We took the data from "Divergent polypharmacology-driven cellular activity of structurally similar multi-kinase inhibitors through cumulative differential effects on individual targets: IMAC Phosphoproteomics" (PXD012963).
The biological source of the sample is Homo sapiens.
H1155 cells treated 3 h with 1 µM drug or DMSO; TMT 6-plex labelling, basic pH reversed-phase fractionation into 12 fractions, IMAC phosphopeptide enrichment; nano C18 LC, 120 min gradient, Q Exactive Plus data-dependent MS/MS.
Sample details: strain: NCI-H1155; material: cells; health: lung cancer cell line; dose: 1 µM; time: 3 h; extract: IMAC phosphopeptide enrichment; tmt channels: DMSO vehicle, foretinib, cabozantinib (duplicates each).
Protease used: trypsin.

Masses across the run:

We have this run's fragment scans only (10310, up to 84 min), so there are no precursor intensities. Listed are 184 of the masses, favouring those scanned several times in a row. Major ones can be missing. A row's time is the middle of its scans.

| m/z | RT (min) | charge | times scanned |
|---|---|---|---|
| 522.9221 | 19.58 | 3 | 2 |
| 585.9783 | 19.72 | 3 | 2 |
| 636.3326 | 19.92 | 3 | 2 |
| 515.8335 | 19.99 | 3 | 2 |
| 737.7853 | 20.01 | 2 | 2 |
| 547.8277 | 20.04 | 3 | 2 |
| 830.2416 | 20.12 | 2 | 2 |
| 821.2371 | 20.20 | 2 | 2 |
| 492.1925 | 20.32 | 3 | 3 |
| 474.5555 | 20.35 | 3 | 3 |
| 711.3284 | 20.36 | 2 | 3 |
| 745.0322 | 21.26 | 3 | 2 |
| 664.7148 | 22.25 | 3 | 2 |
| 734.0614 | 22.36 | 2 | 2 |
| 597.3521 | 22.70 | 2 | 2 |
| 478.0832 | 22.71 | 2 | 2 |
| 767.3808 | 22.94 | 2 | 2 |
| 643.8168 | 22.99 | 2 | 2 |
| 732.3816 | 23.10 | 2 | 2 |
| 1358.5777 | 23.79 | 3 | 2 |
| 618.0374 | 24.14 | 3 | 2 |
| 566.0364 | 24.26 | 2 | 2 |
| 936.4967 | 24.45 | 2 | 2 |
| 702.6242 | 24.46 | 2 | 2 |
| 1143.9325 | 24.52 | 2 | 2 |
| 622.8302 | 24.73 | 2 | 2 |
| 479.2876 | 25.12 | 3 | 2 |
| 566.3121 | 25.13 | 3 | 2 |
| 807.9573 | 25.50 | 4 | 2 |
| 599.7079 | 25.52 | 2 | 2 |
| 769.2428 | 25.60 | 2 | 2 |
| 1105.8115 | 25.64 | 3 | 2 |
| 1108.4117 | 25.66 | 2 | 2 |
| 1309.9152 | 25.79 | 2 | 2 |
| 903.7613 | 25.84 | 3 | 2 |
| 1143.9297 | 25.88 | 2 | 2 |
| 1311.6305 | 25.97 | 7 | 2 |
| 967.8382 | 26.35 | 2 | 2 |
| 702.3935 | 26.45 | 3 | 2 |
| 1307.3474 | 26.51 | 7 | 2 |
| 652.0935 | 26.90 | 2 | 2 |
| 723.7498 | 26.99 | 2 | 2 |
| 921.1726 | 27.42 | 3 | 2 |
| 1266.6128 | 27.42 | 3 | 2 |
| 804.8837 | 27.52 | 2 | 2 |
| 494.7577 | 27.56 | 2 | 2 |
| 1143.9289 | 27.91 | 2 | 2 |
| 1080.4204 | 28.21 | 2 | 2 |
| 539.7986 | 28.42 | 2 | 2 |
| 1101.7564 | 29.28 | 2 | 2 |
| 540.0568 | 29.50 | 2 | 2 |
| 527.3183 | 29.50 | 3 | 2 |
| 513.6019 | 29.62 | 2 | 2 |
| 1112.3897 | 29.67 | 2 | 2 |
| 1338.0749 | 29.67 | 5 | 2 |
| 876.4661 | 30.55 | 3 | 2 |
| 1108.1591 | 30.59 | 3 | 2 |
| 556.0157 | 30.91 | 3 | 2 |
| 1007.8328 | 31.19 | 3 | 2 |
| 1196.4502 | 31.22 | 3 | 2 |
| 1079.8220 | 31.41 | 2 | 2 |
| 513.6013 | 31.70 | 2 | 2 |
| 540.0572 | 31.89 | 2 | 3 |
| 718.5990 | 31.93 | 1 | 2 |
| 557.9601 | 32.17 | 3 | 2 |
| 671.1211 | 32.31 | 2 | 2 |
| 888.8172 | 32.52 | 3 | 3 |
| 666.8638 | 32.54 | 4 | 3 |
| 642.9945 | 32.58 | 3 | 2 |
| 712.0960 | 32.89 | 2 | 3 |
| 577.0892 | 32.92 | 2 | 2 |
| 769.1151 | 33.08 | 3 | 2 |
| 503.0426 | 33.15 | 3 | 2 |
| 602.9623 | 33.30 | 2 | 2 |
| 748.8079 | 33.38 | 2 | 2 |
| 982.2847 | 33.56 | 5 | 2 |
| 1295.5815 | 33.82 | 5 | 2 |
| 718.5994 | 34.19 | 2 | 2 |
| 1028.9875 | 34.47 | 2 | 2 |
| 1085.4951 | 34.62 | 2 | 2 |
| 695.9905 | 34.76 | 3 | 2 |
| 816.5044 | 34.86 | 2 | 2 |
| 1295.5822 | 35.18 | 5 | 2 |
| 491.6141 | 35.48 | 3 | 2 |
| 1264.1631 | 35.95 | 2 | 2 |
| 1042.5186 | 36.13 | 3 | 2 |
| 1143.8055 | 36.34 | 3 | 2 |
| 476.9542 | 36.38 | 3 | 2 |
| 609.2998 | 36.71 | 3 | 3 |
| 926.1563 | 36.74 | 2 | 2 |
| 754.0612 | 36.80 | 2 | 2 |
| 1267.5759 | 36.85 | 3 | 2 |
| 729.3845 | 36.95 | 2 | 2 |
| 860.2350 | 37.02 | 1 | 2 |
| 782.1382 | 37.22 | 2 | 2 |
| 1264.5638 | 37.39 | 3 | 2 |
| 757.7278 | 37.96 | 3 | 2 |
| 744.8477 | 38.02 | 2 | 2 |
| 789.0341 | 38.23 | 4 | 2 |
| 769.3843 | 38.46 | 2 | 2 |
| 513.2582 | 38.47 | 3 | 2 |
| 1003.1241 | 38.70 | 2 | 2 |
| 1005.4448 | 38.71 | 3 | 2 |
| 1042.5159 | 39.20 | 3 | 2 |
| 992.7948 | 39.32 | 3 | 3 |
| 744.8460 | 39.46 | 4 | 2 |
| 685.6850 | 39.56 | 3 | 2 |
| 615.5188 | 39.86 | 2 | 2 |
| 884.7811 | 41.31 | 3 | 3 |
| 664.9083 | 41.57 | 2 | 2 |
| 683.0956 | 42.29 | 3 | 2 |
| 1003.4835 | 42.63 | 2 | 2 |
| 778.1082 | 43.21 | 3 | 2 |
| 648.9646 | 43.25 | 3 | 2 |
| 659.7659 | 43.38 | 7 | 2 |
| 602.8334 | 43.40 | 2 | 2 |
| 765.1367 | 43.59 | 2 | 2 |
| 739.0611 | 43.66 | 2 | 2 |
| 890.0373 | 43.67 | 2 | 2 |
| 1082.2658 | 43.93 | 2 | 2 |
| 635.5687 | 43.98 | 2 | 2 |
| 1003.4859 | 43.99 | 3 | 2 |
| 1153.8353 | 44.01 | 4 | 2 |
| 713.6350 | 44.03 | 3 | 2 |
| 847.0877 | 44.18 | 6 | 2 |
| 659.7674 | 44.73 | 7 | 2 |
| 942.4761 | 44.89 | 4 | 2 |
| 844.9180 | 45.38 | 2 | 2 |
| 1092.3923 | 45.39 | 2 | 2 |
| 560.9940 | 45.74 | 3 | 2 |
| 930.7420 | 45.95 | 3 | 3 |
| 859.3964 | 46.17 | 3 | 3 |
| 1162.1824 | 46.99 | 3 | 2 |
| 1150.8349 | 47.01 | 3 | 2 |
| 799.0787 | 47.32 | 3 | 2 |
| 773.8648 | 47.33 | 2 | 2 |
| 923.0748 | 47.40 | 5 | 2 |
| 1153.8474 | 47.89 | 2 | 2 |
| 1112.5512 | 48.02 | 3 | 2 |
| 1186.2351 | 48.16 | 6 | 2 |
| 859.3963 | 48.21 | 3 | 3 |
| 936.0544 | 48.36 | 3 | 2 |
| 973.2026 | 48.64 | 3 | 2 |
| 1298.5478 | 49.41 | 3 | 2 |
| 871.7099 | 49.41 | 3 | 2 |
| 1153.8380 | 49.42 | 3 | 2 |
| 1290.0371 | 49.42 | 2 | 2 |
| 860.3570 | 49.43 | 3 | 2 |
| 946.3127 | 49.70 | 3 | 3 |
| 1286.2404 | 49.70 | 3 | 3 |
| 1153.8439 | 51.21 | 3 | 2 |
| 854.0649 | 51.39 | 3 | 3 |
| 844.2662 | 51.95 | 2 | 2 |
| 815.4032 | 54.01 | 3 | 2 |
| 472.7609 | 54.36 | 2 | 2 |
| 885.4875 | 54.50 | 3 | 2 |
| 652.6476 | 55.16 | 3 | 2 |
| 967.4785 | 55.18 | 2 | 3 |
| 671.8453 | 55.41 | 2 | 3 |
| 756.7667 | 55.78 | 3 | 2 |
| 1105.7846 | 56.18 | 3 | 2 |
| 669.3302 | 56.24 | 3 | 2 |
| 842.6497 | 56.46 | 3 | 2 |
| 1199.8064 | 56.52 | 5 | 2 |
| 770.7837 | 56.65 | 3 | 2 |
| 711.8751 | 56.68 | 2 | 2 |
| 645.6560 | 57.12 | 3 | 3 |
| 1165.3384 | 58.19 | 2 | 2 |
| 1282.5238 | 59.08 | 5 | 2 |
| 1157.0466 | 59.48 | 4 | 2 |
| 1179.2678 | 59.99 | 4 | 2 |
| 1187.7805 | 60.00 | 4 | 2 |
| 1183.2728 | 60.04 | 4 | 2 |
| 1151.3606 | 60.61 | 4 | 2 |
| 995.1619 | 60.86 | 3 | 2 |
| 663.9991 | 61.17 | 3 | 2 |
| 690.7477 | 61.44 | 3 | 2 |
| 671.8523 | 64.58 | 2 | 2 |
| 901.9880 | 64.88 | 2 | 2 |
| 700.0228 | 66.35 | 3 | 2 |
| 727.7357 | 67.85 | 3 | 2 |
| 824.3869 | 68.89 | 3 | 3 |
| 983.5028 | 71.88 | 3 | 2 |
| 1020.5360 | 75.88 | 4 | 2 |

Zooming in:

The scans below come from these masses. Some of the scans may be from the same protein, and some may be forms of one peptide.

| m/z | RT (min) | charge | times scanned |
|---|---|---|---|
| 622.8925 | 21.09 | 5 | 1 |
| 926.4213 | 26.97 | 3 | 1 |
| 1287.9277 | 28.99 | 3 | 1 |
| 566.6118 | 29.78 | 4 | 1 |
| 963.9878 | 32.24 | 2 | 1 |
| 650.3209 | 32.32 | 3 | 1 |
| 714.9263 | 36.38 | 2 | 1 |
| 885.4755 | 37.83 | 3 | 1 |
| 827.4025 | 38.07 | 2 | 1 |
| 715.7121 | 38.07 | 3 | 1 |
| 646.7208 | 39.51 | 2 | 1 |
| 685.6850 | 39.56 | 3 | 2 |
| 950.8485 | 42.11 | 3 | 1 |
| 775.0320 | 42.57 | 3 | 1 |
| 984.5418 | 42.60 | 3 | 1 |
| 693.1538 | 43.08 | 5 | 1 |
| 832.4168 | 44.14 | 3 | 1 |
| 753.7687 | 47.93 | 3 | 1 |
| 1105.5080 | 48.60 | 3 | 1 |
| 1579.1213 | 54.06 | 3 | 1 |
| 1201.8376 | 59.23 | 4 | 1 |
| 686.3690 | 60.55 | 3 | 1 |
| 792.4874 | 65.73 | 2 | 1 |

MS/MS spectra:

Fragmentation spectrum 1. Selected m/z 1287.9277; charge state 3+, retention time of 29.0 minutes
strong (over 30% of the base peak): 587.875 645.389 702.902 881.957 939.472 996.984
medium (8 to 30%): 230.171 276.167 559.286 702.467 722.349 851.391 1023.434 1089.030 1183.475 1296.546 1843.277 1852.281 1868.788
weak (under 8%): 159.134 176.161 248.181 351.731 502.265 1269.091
Peak labels: 702.902: b_6++, 645.389: b_5++, 996.984: b_12++, 587.875: b_4++, 881.957: b_10++, 939.472: b_11++, 851.391: y_7, 230.171: cleaved tag, 1183.475: y_10, 1868.788: y_16, 276.167: y_2, 722.349: y_6, 1296.546: y_11, 559.286: y_5, 1023.434: y_9, 502.265: y_4, 351.731: b_2++
Best hit: [+229.1629]-K[+229.1629]DK[+229.1629]DDDGGEDDDANC[+57.0215]NLIC[+57.0215]GDEYGPETR at M+1 - secure

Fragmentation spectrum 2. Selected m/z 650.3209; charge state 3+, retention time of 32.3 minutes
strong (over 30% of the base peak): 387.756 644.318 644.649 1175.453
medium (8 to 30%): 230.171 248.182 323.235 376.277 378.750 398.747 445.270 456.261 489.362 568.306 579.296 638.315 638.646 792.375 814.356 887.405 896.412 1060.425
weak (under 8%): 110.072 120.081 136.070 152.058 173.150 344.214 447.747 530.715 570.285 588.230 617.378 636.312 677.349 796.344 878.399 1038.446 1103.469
Peak labels: 387.756: y_4++, 644.649: prec-NH3+++, 644.318: prec-H2O+++, 1175.453: b_8, 445.270: y_5++, 230.171: cleaved tag, 1060.425: b_7, 792.375: b_5, 323.235: y_3++, 376.277: y_1, 378.750: y_4-H2O++, 579.296: y_7++, 489.362: y_2, 570.285: y_7-H2O++, 677.349: b_4, 344.214: b_1, 120.081: imm. F
Best hit: [+229.1629]-NFGEDMDDERLK[+229.1629] + a sodium ion in place of a proton (+21.982 Da) (site open) - probable

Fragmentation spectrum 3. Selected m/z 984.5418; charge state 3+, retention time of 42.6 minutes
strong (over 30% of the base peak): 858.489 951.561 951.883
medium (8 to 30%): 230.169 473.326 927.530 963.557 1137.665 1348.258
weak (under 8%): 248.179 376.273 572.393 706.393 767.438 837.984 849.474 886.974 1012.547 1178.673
Peak labels: 858.489: b_11-H3PO4++, 473.326: y_2, 927.530: y_6, 1137.665: y_8, 230.169: cleaved tag, 963.557: b_13-H3PO4++, 837.984: y_13-H3PO4++, 1178.673: b_6, 706.393: b_4, 767.438: b_9++, 886.974: y_13++, 1012.547: b_13++, 376.273: y_1, 572.393: y_3
Best hit: [+229.1629]-TFLDK[+229.1629]DAQRLS[+79.9663]PIPEEVPK[+229.1629] at M+1 - probable

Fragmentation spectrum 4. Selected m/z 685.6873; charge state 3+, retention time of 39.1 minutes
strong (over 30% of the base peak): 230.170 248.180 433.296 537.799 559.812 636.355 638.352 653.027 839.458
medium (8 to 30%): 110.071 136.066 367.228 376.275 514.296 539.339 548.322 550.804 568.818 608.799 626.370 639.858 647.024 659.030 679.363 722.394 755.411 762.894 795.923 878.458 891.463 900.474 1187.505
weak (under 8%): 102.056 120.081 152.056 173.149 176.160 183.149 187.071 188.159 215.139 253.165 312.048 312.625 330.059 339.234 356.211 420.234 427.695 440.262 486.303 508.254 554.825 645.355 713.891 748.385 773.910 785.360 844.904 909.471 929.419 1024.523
Peak labels: 559.812: y_8-H3PO4++, 653.027: prec-H3PO4+++, 839.458: b_5, 230.170: cleaved tag, 433.296: y_2, 514.296: b_2, 367.228: b_1, 608.799: y_8++, 722.394: y_11-H3PO4++, 376.275: y_1, 795.923: y_12-H3PO4++, 679.363: y_4, 110.071: imm. H, 639.858: b_9-H3PO4++, 762.894: b_11-H3PO4++, 548.322: y_3, 339.234: a_1, 748.385: y_5-H3PO4, 486.303: a_2, 554.825: b_7++, 420.234: b_5++, 120.081: imm. F
Best hit: [+229.1629]-HFPLDLRTS[+79.9663]MDGK[+229.1629] - probable; alternatively [+229.1629]-HFPLDLRT[+79.9663]SMDGK[+229.1629] - outside chance
Localization is not certain.

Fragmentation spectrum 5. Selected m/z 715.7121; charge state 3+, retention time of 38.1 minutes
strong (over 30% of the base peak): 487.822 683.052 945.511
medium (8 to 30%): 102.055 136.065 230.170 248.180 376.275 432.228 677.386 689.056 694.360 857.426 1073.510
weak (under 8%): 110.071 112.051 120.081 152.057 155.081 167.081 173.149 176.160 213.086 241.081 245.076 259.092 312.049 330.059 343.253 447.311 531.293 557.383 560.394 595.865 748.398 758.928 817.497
Peak labels: 683.052: prec-H3PO4+++, 487.822: y_5++, 230.170: cleaved tag, 376.275: y_1, 1073.510: b_7-H3PO4, 432.228: b_2, 694.360: b_4, 857.426: b_5, 531.293: b_3, 758.928: y_9-H3PO4++, 120.081: imm. F, 595.865: y_7-H3PO4++
Best hit: [+229.1629]-SDVYYFS[+79.9663]PSGK[+229.1629]K[+229.1629] - secure

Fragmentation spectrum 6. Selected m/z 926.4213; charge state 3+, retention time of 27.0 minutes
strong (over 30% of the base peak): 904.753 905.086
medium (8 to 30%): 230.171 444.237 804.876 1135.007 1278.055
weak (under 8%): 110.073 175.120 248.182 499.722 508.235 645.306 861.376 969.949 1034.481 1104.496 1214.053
Peak labels: 905.086: prec-CH4SO+++ isotope, 904.753: prec-CH4SO+++, 1135.007: b_18++, 444.237: y_3-CH4SO, 230.171: cleaved tag, 804.876: b_12++, 645.306: b_4, 175.120: y_1, 508.235: y_3, 499.722: b_7++, 110.073: imm. H, 1104.496: y_9-CH4SO, 861.376: b_6
Best hit: [+229.1629]-ENGDESHLPERDSLSEEDWM[+15.9949]R at M+1 - probable

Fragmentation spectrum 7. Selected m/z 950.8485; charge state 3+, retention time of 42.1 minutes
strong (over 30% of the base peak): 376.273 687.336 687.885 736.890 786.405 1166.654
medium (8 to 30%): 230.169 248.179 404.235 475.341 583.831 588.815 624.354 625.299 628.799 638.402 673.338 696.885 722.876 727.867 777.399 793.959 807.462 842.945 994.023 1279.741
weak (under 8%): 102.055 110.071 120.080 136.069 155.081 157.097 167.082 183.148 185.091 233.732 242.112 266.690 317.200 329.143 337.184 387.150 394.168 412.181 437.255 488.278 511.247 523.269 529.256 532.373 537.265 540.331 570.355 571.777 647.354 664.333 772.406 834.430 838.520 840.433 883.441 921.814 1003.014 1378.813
Peak labels: 1166.654: y_9, 786.405: b_13++, 687.885: b_12-H3PO4++, 687.336: b_11++, 376.273: y_1, 807.462: b_6-H3PO4, 638.402: y_3, 230.169: cleaved tag, 793.959: b_14-H3PO4++, 404.235: b_6-H3PO4++, 475.341: y_2, 583.831: y_9++, 842.945: b_14++, 1279.741: y_10, 727.867: b_12-H2O++, 588.815: b_10-H3PO4++, 777.399: b_13-H2O++, 628.799: b_10-H2O++, 570.355: b_3, 1378.813: y_11, 537.265: b_8++, 838.520: y_5, 571.777: b_9-H2O++, 317.200: b_1, 157.097: internal-PS-CO, 185.091: internal-PS, 834.430: b_14-NH3++, 529.256: internal-PSGSTV, 488.278: b_8-H3PO4++, 329.143: internal-PSGS, 167.082: internal-PS-H2O, 242.112: internal-PSG
Best hit: [+229.1629]-SPRPAS[+79.9663]PASNVVVLPSGSTVYVK[+229.1629] - secure

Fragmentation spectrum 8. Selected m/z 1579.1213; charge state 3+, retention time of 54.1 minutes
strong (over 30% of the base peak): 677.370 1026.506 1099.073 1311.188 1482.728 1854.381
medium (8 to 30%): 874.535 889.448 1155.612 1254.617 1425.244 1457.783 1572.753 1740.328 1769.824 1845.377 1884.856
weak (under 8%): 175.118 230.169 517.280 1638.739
Peak labels: 1099.073: b_16++, 1026.506: y_8, 1311.188: b_20++, 677.370: y_5, 1425.244: b_22++, 1254.617: y_10, 889.448: y_7, 1155.612: b_17++, 1769.824: y_15, 874.535: b_4, 1457.783: b_10, 1884.856: y_16, 1638.739: y_14-H2O, 230.169: cleaved tag, 517.280: b_3, 175.118: y_1
Best hit: [+229.1629]-TGEK[+229.1629]PNGSVEPERELDLPVDLDDISEADLDHPDLFQNR at M+2 - probable

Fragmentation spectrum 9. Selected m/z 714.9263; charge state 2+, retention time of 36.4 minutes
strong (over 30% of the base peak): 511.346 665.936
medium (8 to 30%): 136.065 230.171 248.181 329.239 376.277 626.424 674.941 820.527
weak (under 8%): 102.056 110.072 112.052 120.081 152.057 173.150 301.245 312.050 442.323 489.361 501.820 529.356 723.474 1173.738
Peak labels: 665.936: prec-H3PO4++, 511.346: b_3-H3PO4, 820.527: y_5, 230.171: cleaved tag, 376.277: y_1, 626.424: y_3, 329.239: b_1, 723.474: y_4, 110.072: imm. H, 301.245: a_1, 489.361: y_2, 442.323: b_2, 501.820: y_7-H3PO4++
Best hit: [+229.1629]-VLS[+79.9663]PPHIK[+229.1629] - secure

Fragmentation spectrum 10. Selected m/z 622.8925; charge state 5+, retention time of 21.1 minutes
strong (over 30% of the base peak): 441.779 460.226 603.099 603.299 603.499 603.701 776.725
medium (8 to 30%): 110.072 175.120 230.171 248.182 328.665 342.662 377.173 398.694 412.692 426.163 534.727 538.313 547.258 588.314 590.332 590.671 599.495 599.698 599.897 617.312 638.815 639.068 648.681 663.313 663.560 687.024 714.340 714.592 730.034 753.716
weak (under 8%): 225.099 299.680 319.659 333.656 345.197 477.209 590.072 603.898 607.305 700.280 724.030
Peak labels: 603.299: prec-H3PO4^5 isotope, 603.499: prec-H3PO4^5 2nd isotope, 603.099: prec-H3PO4^5, 441.779: y_5++, 460.226: b_2, 603.701: prec-H3PO4^5 3rd isotope, 377.173: b_5-H3PO4++, 547.258: b_3, 110.072: imm. H, 538.313: y_9+++, 753.716: y_15+++, 730.034: y_14+++, 648.681: y_12+++, 412.692: b_6-H3PO4++, 342.662: b_4++, 230.171: cleaved tag, 534.727: b_8-H3PO4++, 175.120: y_1, 426.163: b_5++, 687.024: y_13+++, 700.280: b_11-H3PO4++, 477.209: b_7-H3PO4++, 225.099: internal-SH, 345.197: b_1, 333.656: b_4-H2O++
Best hit: [+229.1629]-DDSHS[+79.9663]AEDSEDEK[+229.1629]EDHK[+229.1629]NVR at M+1 - probable

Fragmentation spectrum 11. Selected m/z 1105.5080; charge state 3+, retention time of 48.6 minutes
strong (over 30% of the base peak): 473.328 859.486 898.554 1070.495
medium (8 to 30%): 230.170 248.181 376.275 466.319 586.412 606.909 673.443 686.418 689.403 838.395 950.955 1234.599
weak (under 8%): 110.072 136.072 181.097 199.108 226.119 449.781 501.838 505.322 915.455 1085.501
Peak labels: 473.328: y_2, 898.554: y_6, 376.275: y_1, 230.170: cleaved tag, 673.443: y_4, 586.412: y_3, 689.403: b_5, 950.955: y_15++, 1085.501: y_18-H2O++, 181.097: internal-TP-H2O, 449.781: y_6++, 226.119: internal-PQ, 199.108: internal-TP
Best hit: [+229.1629]-TASISSS[+79.9663]PSEGTPTVGSYGC[+57.0215]T[+79.9663]PQSLPK[+229.1629] - outside chance; alternatively [+229.1629]-TASISS[+79.9663]SPSEGTPTVGSYGC[+57.0215]T[+79.9663]PQSLPK[+229.1629] - outside chance; alternatively [+229.1629]-TASISSS[+79.9663]PSEGTPTVGS[+79.9663]YGC[+57.0215]TPQSLPK[+229.1629] - outside chance
Localization is not certain.

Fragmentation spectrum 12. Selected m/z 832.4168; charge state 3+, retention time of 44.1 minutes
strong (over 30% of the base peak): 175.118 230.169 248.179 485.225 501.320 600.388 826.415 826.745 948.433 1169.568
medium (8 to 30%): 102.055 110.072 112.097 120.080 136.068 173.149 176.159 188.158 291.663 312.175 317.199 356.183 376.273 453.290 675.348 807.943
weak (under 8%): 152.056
Peak labels: 230.169: cleaved tag, 600.388: b_4, 175.118: y_1, 826.745: prec-NH3+++, 501.320: b_3, 485.225: y_7++, 948.433: y_15++, 826.415: prec-H2O+++, 110.072: imm. H, 291.663: y_4++, 356.183: y_5++, 317.199: b_1, 102.055: imm. E, 312.175: y_2
Best hit: [+229.1629]-SLAVPTIEELEDEEERNHR - probable

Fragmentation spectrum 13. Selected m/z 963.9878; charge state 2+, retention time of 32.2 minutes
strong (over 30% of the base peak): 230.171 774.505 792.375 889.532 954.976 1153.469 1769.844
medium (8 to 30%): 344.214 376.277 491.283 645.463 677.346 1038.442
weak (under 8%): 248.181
Compared with scan 2, this peptide measures about 21.98 Da lighter. Recurring here: scan 2's b_1, b_4, b_5 and y_1. Shifted by that mass: scan 2's b_7 to 1038.442, b_8 to 1153.469.
Peak labels: 954.976: prec-H2O++, 774.505: y_4, 1153.469: b_8, 792.375: b_5, 230.171: cleaved tag, 889.532: y_5, 344.214: b_1, 1038.442: b_7, 645.463: y_3, 376.277: y_1, 491.283: b_2, 677.346: b_4
Best hit: [+229.1629]-NFGEDMDDERLK[+229.1629] - secure

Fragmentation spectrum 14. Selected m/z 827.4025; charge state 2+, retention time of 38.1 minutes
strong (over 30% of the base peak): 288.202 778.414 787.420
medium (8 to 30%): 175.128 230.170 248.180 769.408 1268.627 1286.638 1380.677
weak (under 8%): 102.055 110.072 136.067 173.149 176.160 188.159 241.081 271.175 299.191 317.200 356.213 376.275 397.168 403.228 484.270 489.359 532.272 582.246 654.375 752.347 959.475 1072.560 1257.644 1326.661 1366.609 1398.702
Peak labels: 778.414: prec-H3PO4++, 288.202: y_2, 230.170: cleaved tag, 1268.627: b_10-H3PO4, 959.475: y_8, 1257.644: y_11, 397.168: b_1, 582.246: b_3, 1366.609: b_10, 1072.560: y_9, 654.375: b_5-H3PO4, 532.272: y_4, 484.270: b_3-H3PO4, 271.175: y_2-NH3, 403.228: y_3, 752.347: b_5, 102.055: imm. E, 356.213: b_2-H3PO4
Best hit: [+229.1629]-S[+79.9663]GQLGIQEEDLR - secure

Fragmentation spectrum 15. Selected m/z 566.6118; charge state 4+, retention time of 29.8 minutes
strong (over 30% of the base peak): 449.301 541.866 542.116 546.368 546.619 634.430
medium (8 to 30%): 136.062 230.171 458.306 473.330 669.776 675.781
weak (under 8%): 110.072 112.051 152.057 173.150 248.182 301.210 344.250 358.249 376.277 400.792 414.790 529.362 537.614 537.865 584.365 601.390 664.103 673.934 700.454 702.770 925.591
Peak labels: 541.866: prec-H3PO4++++, 542.116: prec-H3PO4++++ isotope, 449.301: b_5-H3PO4++, 634.430: y_7++, 473.330: y_2, 230.171: cleaved tag, 529.362: y_5++, 700.454: y_4, 414.790: b_4++, 376.277: y_1, 358.249: b_3++, 584.365: y_3-NH3, 601.390: y_3, 301.210: b_1
Best hit: [+229.1629]-AGK[+229.1629]LS[+79.9663]PLK[+229.1629]VQPK[+229.1629] at M+1 - secure

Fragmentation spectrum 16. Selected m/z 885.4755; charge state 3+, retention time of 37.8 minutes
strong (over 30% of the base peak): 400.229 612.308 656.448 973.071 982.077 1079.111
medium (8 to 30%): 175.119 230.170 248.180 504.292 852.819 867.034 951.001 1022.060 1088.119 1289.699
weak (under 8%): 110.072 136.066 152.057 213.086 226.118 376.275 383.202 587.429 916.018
Peak labels: 400.229: y_3, 973.071: b_14-H3PO4++, 612.308: y_5, 656.448: b_2-H3PO4, 1079.111: b_16-H3PO4++, 852.819: prec-H3PO4+++, 1022.060: b_14++, 951.001: y_17++, 867.034: b_12-H3PO4++, 230.170: cleaved tag, 175.119: y_1, 504.292: b_4++, 916.018: b_12++, 383.202: y_3-NH3, 587.429: b_1, 226.118: internal-PQ, 213.086: internal-PD
Best hit: [+229.1629]-K[+229.1629]S[+79.9663]PRPAGPQLFLPDPDPQR - probable

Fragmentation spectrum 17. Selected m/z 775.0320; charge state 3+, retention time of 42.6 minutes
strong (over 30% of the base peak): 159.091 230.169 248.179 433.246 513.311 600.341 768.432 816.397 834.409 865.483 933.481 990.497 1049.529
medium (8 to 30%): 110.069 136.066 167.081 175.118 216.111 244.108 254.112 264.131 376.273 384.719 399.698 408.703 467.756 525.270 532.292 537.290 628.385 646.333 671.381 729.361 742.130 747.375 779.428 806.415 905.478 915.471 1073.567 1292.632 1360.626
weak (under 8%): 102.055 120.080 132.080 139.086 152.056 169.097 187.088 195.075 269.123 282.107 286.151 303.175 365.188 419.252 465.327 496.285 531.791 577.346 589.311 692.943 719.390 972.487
Peak labels: 768.432: y_7, 990.497: b_9, 159.091: imm. W, 834.409: b_7, 865.483: y_8, 1049.529: y_10-H3PO4, 513.311: y_4, 433.246: y_8++, 816.397: b_7-H2O, 933.481: b_8, 600.341: y_5, 230.169: cleaved tag, 747.375: b_6, 1292.632: y_12-H3PO4, 467.756: y_9-H3PO4++, 175.118: y_1, 525.270: y_10-H3PO4++, 671.381: y_6, 646.333: b_5, 915.471: b_8-H2O, 1360.626: b_12-H3PO4, 384.719: y_7++, 532.292: b_3, 905.478: a_8, 244.108: internal-GW, 806.415: a_7, 729.361: b_6-H2O, 216.111: internal-GW-CO, 589.311: b_4, 972.487: b_9-H2O, 496.285: y_4-NH3, 286.151: y_2-NH3, 169.097: internal-PA, 303.175: y_2
Best hit: [+229.1629]-NSTGGTSVGWDS[+79.9663]PPASPLQR - secure

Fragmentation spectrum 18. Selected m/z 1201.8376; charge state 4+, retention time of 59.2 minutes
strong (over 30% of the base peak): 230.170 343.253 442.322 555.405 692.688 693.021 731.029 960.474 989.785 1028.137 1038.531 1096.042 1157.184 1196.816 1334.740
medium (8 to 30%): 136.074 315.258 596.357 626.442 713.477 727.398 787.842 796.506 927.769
Peak labels: 693.021: y_15+++ isotope, 731.029: y_16+++, 692.688: y_15+++, 1096.042: y_16++, 1334.740: b_10, 1038.531: y_15++, 442.322: b_2, 230.170: cleaved tag, 343.253: b_1, 1028.137: y_24+++, 555.405: b_3, 960.474: y_14++, 626.442: b_4, 727.398: y_4, 596.357: y_3, 796.506: b_6-H2O, 136.074: imm. Y, 713.477: b_5, 927.769: y_21+++, 315.258: a_1
Best hit: [+229.1629]-LVIASTLYEDGTLDDGEYNPTDDRPSRADQFEYVMYGK[+229.1629] at M+2 - favoured; alternatively [+229.1629]-LVIASTLYEDGTLDDGEYN[+0.9840]PTDDRPSRADQFEYVMYGK[+229.1629] at M+1 - outside chance
The 1 Da shift has two readings: isotope or deamidation.

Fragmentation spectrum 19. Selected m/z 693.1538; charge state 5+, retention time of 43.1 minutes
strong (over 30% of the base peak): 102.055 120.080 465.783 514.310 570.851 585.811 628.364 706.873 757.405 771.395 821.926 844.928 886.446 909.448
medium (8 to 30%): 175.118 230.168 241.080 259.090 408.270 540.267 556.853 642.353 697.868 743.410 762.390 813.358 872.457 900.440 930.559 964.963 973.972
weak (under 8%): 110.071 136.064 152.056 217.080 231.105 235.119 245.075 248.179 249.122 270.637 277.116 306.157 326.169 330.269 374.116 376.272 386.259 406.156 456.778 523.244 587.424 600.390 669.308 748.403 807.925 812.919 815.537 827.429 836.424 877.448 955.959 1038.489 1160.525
Peak labels: 628.364: b_7++, 465.783: b_4++, 844.928: y_12++, 771.395: y_11++, 757.405: b_9++, 886.446: b_11++, 821.926: b_10++, 706.873: y_10++, 570.851: b_6++, 120.080: imm. F, 514.310: b_5++, 909.448: y_13++, 102.055: imm. E, 585.811: y_8++, 642.353: y_9++, 540.267: y_4, 973.972: y_14++, 408.270: b_3++, 813.358: y_7, 900.440: y_13-H2O++, 230.168: cleaved tag, 762.390: y_11-H2O++, 259.090: internal-EE, 930.559: b_4, 241.080: internal-EE-H2O, 697.868: y_10-H2O++, 964.963: y_14-H2O++, 175.118: y_1, 1160.525: y_17++, 877.448: b_11-H2O++, 245.075: internal-DE, 1038.489: y_15++, 277.116: internal-EF, 815.537: b_3, 456.778: b_4-H2O++, 270.637: y_4++, 110.071: imm. H, 748.403: b_9-H2O++, 600.390: internal-ELK[+229.1629], 249.122: internal-EF-CO, 669.308: y_5, 812.919: b_10-H2O++, 406.156: internal-EEF, 217.080: internal-SE, 326.169: internal-DPI, 306.157: y_2, 374.116: internal-DEE, 587.424: b_1, 523.244: y_4-NH3, 235.119: internal-PH
Best hit: [+229.1629]-K[+229.1629]IDDPIDEEEEFEELK[+229.1629]GSEPHMR at M+2 - secure

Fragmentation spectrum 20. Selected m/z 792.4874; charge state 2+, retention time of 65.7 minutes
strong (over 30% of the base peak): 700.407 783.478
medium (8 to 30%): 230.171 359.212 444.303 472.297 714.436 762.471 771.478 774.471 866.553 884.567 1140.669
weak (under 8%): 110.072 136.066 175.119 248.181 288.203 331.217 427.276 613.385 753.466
Peak labels: 783.478: prec-H2O++, 700.407: b_4, 444.303: y_3, 771.478: y_6, 359.212: b_1, 1140.669: b_8, 866.553: y_7-H2O, 884.567: y_7, 472.297: b_2, 230.171: cleaved tag, 753.466: y_6-H2O, 175.119: y_1, 288.203: y_2, 427.276: y_3-NH3, 613.385: y_10++, 331.217: a_1
Best hit: [+229.1629]-EIIDLVLDRIR - secure

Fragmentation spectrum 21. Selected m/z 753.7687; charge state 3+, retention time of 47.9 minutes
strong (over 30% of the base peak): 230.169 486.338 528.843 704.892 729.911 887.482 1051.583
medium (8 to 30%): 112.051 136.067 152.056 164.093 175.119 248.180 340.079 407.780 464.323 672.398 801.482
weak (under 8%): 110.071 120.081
Peak labels: 887.482: b_12++, 729.911: b_9++, 486.338: y_4, 528.843: b_5++, 230.169: cleaved tag, 175.119: y_1, 801.482: y_7, 407.780: b_3++, 672.398: b_8++, 464.323: b_4++
Best hit: [+229.1629]-NLK[+229.1629]LEGTEDLSDVLVR - probable

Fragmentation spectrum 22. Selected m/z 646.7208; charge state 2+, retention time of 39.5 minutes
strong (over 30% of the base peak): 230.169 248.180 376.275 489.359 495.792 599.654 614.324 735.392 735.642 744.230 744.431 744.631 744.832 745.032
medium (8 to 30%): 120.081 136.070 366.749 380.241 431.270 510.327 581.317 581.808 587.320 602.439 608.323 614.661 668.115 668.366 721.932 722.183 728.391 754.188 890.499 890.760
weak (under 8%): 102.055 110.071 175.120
Peak labels: no assignments
Best hit: unknown

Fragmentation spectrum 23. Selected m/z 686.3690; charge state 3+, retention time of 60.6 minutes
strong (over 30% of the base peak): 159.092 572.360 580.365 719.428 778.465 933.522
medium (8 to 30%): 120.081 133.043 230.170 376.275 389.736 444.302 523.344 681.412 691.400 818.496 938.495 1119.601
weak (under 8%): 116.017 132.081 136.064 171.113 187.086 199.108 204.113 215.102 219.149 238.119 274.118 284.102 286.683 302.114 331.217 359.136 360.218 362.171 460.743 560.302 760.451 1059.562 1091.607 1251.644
Peak labels: 933.522: b_6, 778.465: y_5, 159.092: imm. W, 580.365: y_3, 719.428: b_4, 572.360: b_3, 681.412: y_4, 818.496: b_5, 376.275: y_1, 133.043: imm. C(cam), 389.736: y_5++, 120.081: imm. F, 523.344: y_2, 230.170: cleaved tag, 444.302: b_2, 1119.601: b_7, 938.495: y_6, 760.451: y_5-H2O, 171.113: internal-PT-CO, 274.118: internal-DW-CO, 331.217: b_1, 302.114: internal-DW, 199.108: internal-PT, 1091.607: a_7, 460.743: y_6-H2O++, 362.171: internal-FVD, 215.102: internal-VD, 359.136: internal-C[+57.0215]PT
Best hit: [+229.1629]-TIQFVDWC[+57.0215]PTGFK[+229.1629] - secure

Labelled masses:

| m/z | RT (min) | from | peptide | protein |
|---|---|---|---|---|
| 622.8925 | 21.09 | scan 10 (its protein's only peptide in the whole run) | [+229.1629]-DDSHS[+79.9663]AEDSEDEK[+229.1629]EDHK[+229.1629]NVR at M+1 | NUCKS1 (rests on one peptide) |
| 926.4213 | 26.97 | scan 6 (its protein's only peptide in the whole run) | [+229.1629]-ENGDESHLPERDSLSEEDWM[+15.9949]R at M+1 | SCG2 (rests on one peptide) |
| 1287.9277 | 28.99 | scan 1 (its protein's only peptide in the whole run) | [+229.1629]-K[+229.1629]DK[+229.1629]DDDGGEDDDANC[+57.0215]NLIC[+57.0215]GDEYGPETR at M+1 | DHX9 (rests on one peptide) |
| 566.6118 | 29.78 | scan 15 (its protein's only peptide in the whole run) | [+229.1629]-AGK[+229.1629]LS[+79.9663]PLK[+229.1629]VQPK[+229.1629] at M+1 | IREB2 (rests on one peptide) |
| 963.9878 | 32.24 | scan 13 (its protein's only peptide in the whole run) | [+229.1629]-NFGEDMDDERLK[+229.1629] | PABPC1 (or a close relative) (rests on one peptide) |
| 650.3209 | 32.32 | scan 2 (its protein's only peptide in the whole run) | [+229.1629]-NFGEDMDDERLK[+229.1629] with a sodium ion in place of a proton (+21.982 Da) (unlocalised) | PABPC1 (or a close relative) (rests on one peptide) |
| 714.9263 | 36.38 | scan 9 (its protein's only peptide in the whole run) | [+229.1629]-VLS[+79.9663]PPHIK[+229.1629] | UBAP1 (rests on one peptide) |
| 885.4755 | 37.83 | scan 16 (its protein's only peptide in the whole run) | [+229.1629]-K[+229.1629]S[+79.9663]PRPAGPQLFLPDPDPQR | PAXX (rests on one peptide) |
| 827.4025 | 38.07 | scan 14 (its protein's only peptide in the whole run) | [+229.1629]-S[+79.9663]GQLGIQEEDLR | SCG2 (rests on one peptide) |
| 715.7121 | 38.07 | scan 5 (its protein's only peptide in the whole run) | [+229.1629]-SDVYYFS[+79.9663]PSGK[+229.1629]K[+229.1629] | MBD2 (rests on one peptide) |
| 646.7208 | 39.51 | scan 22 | unknown | - |
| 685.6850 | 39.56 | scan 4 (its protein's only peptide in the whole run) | [+229.1629]-HFPLDLRTS[+79.9663]MDGK[+229.1629] (site uncertain) | AMPD2 (rests on one peptide) |
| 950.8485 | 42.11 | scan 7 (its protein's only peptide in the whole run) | [+229.1629]-SPRPAS[+79.9663]PASNVVVLPSGSTVYVK[+229.1629] | EMSY (rests on one peptide) |
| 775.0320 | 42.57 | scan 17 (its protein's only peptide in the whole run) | [+229.1629]-NSTGGTSVGWDS[+79.9663]PPASPLQR | SNTA1 (rests on one peptide) |
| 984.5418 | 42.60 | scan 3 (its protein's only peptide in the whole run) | [+229.1629]-TFLDK[+229.1629]DAQRLS[+79.9663]PIPEEVPK[+229.1629] at M+1 | RSF1 (rests on one peptide) |
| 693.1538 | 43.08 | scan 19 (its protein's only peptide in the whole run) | [+229.1629]-K[+229.1629]IDDPIDEEEEFEELK[+229.1629]GSEPHMR at M+2 | PHIP (rests on one peptide) |
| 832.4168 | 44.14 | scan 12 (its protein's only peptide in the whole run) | [+229.1629]-SLAVPTIEELEDEEERNHR | UTP14A (rests on one peptide) |
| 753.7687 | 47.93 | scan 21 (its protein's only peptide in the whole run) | [+229.1629]-NLK[+229.1629]LEGTEDLSDVLVR | NCAPH (rests on one peptide) |
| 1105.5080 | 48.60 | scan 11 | [+229.1629]-TASISSS[+79.9663]PSEGTPTVGSYGC[+57.0215]T[+79.9663]PQSLPK[+229.1629] (only a guess) | LARP1, if the peptide is right |
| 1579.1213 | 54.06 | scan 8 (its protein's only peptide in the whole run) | [+229.1629]-TGEK[+229.1629]PNGSVEPERELDLPVDLDDISEADLDHPDLFQNR at M+2 | SCG2 (rests on one peptide) |
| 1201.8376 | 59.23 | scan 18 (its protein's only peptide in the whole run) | [+229.1629]-LVIASTLYEDGTLDDGEYNPTDDRPSRADQFEYVMYGK[+229.1629] at M+2 (uncertain) | POLR2H (rests on one peptide) |
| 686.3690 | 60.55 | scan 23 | [+229.1629]-TIQFVDWC[+57.0215]PTGFK[+229.1629] | TUBA1A (or a close relative) |
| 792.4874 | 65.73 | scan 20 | [+229.1629]-EIIDLVLDRIR | TUBA1A (or a close relative) |

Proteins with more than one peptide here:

- Scans 6, 8 and 14: 3 peptides of Secretogranin-2 (SCG2, P13521). These scans cover residues 92-112, 285-296 and 371-408 of its 617 residues.
- Scans 20 and 23: 2 peptides of Tubulin alpha-1A chain (TUBA1A, Q71U36). These scans cover residues 113-123 and 340-352 of its 451 residues. Each could also come from a close relative.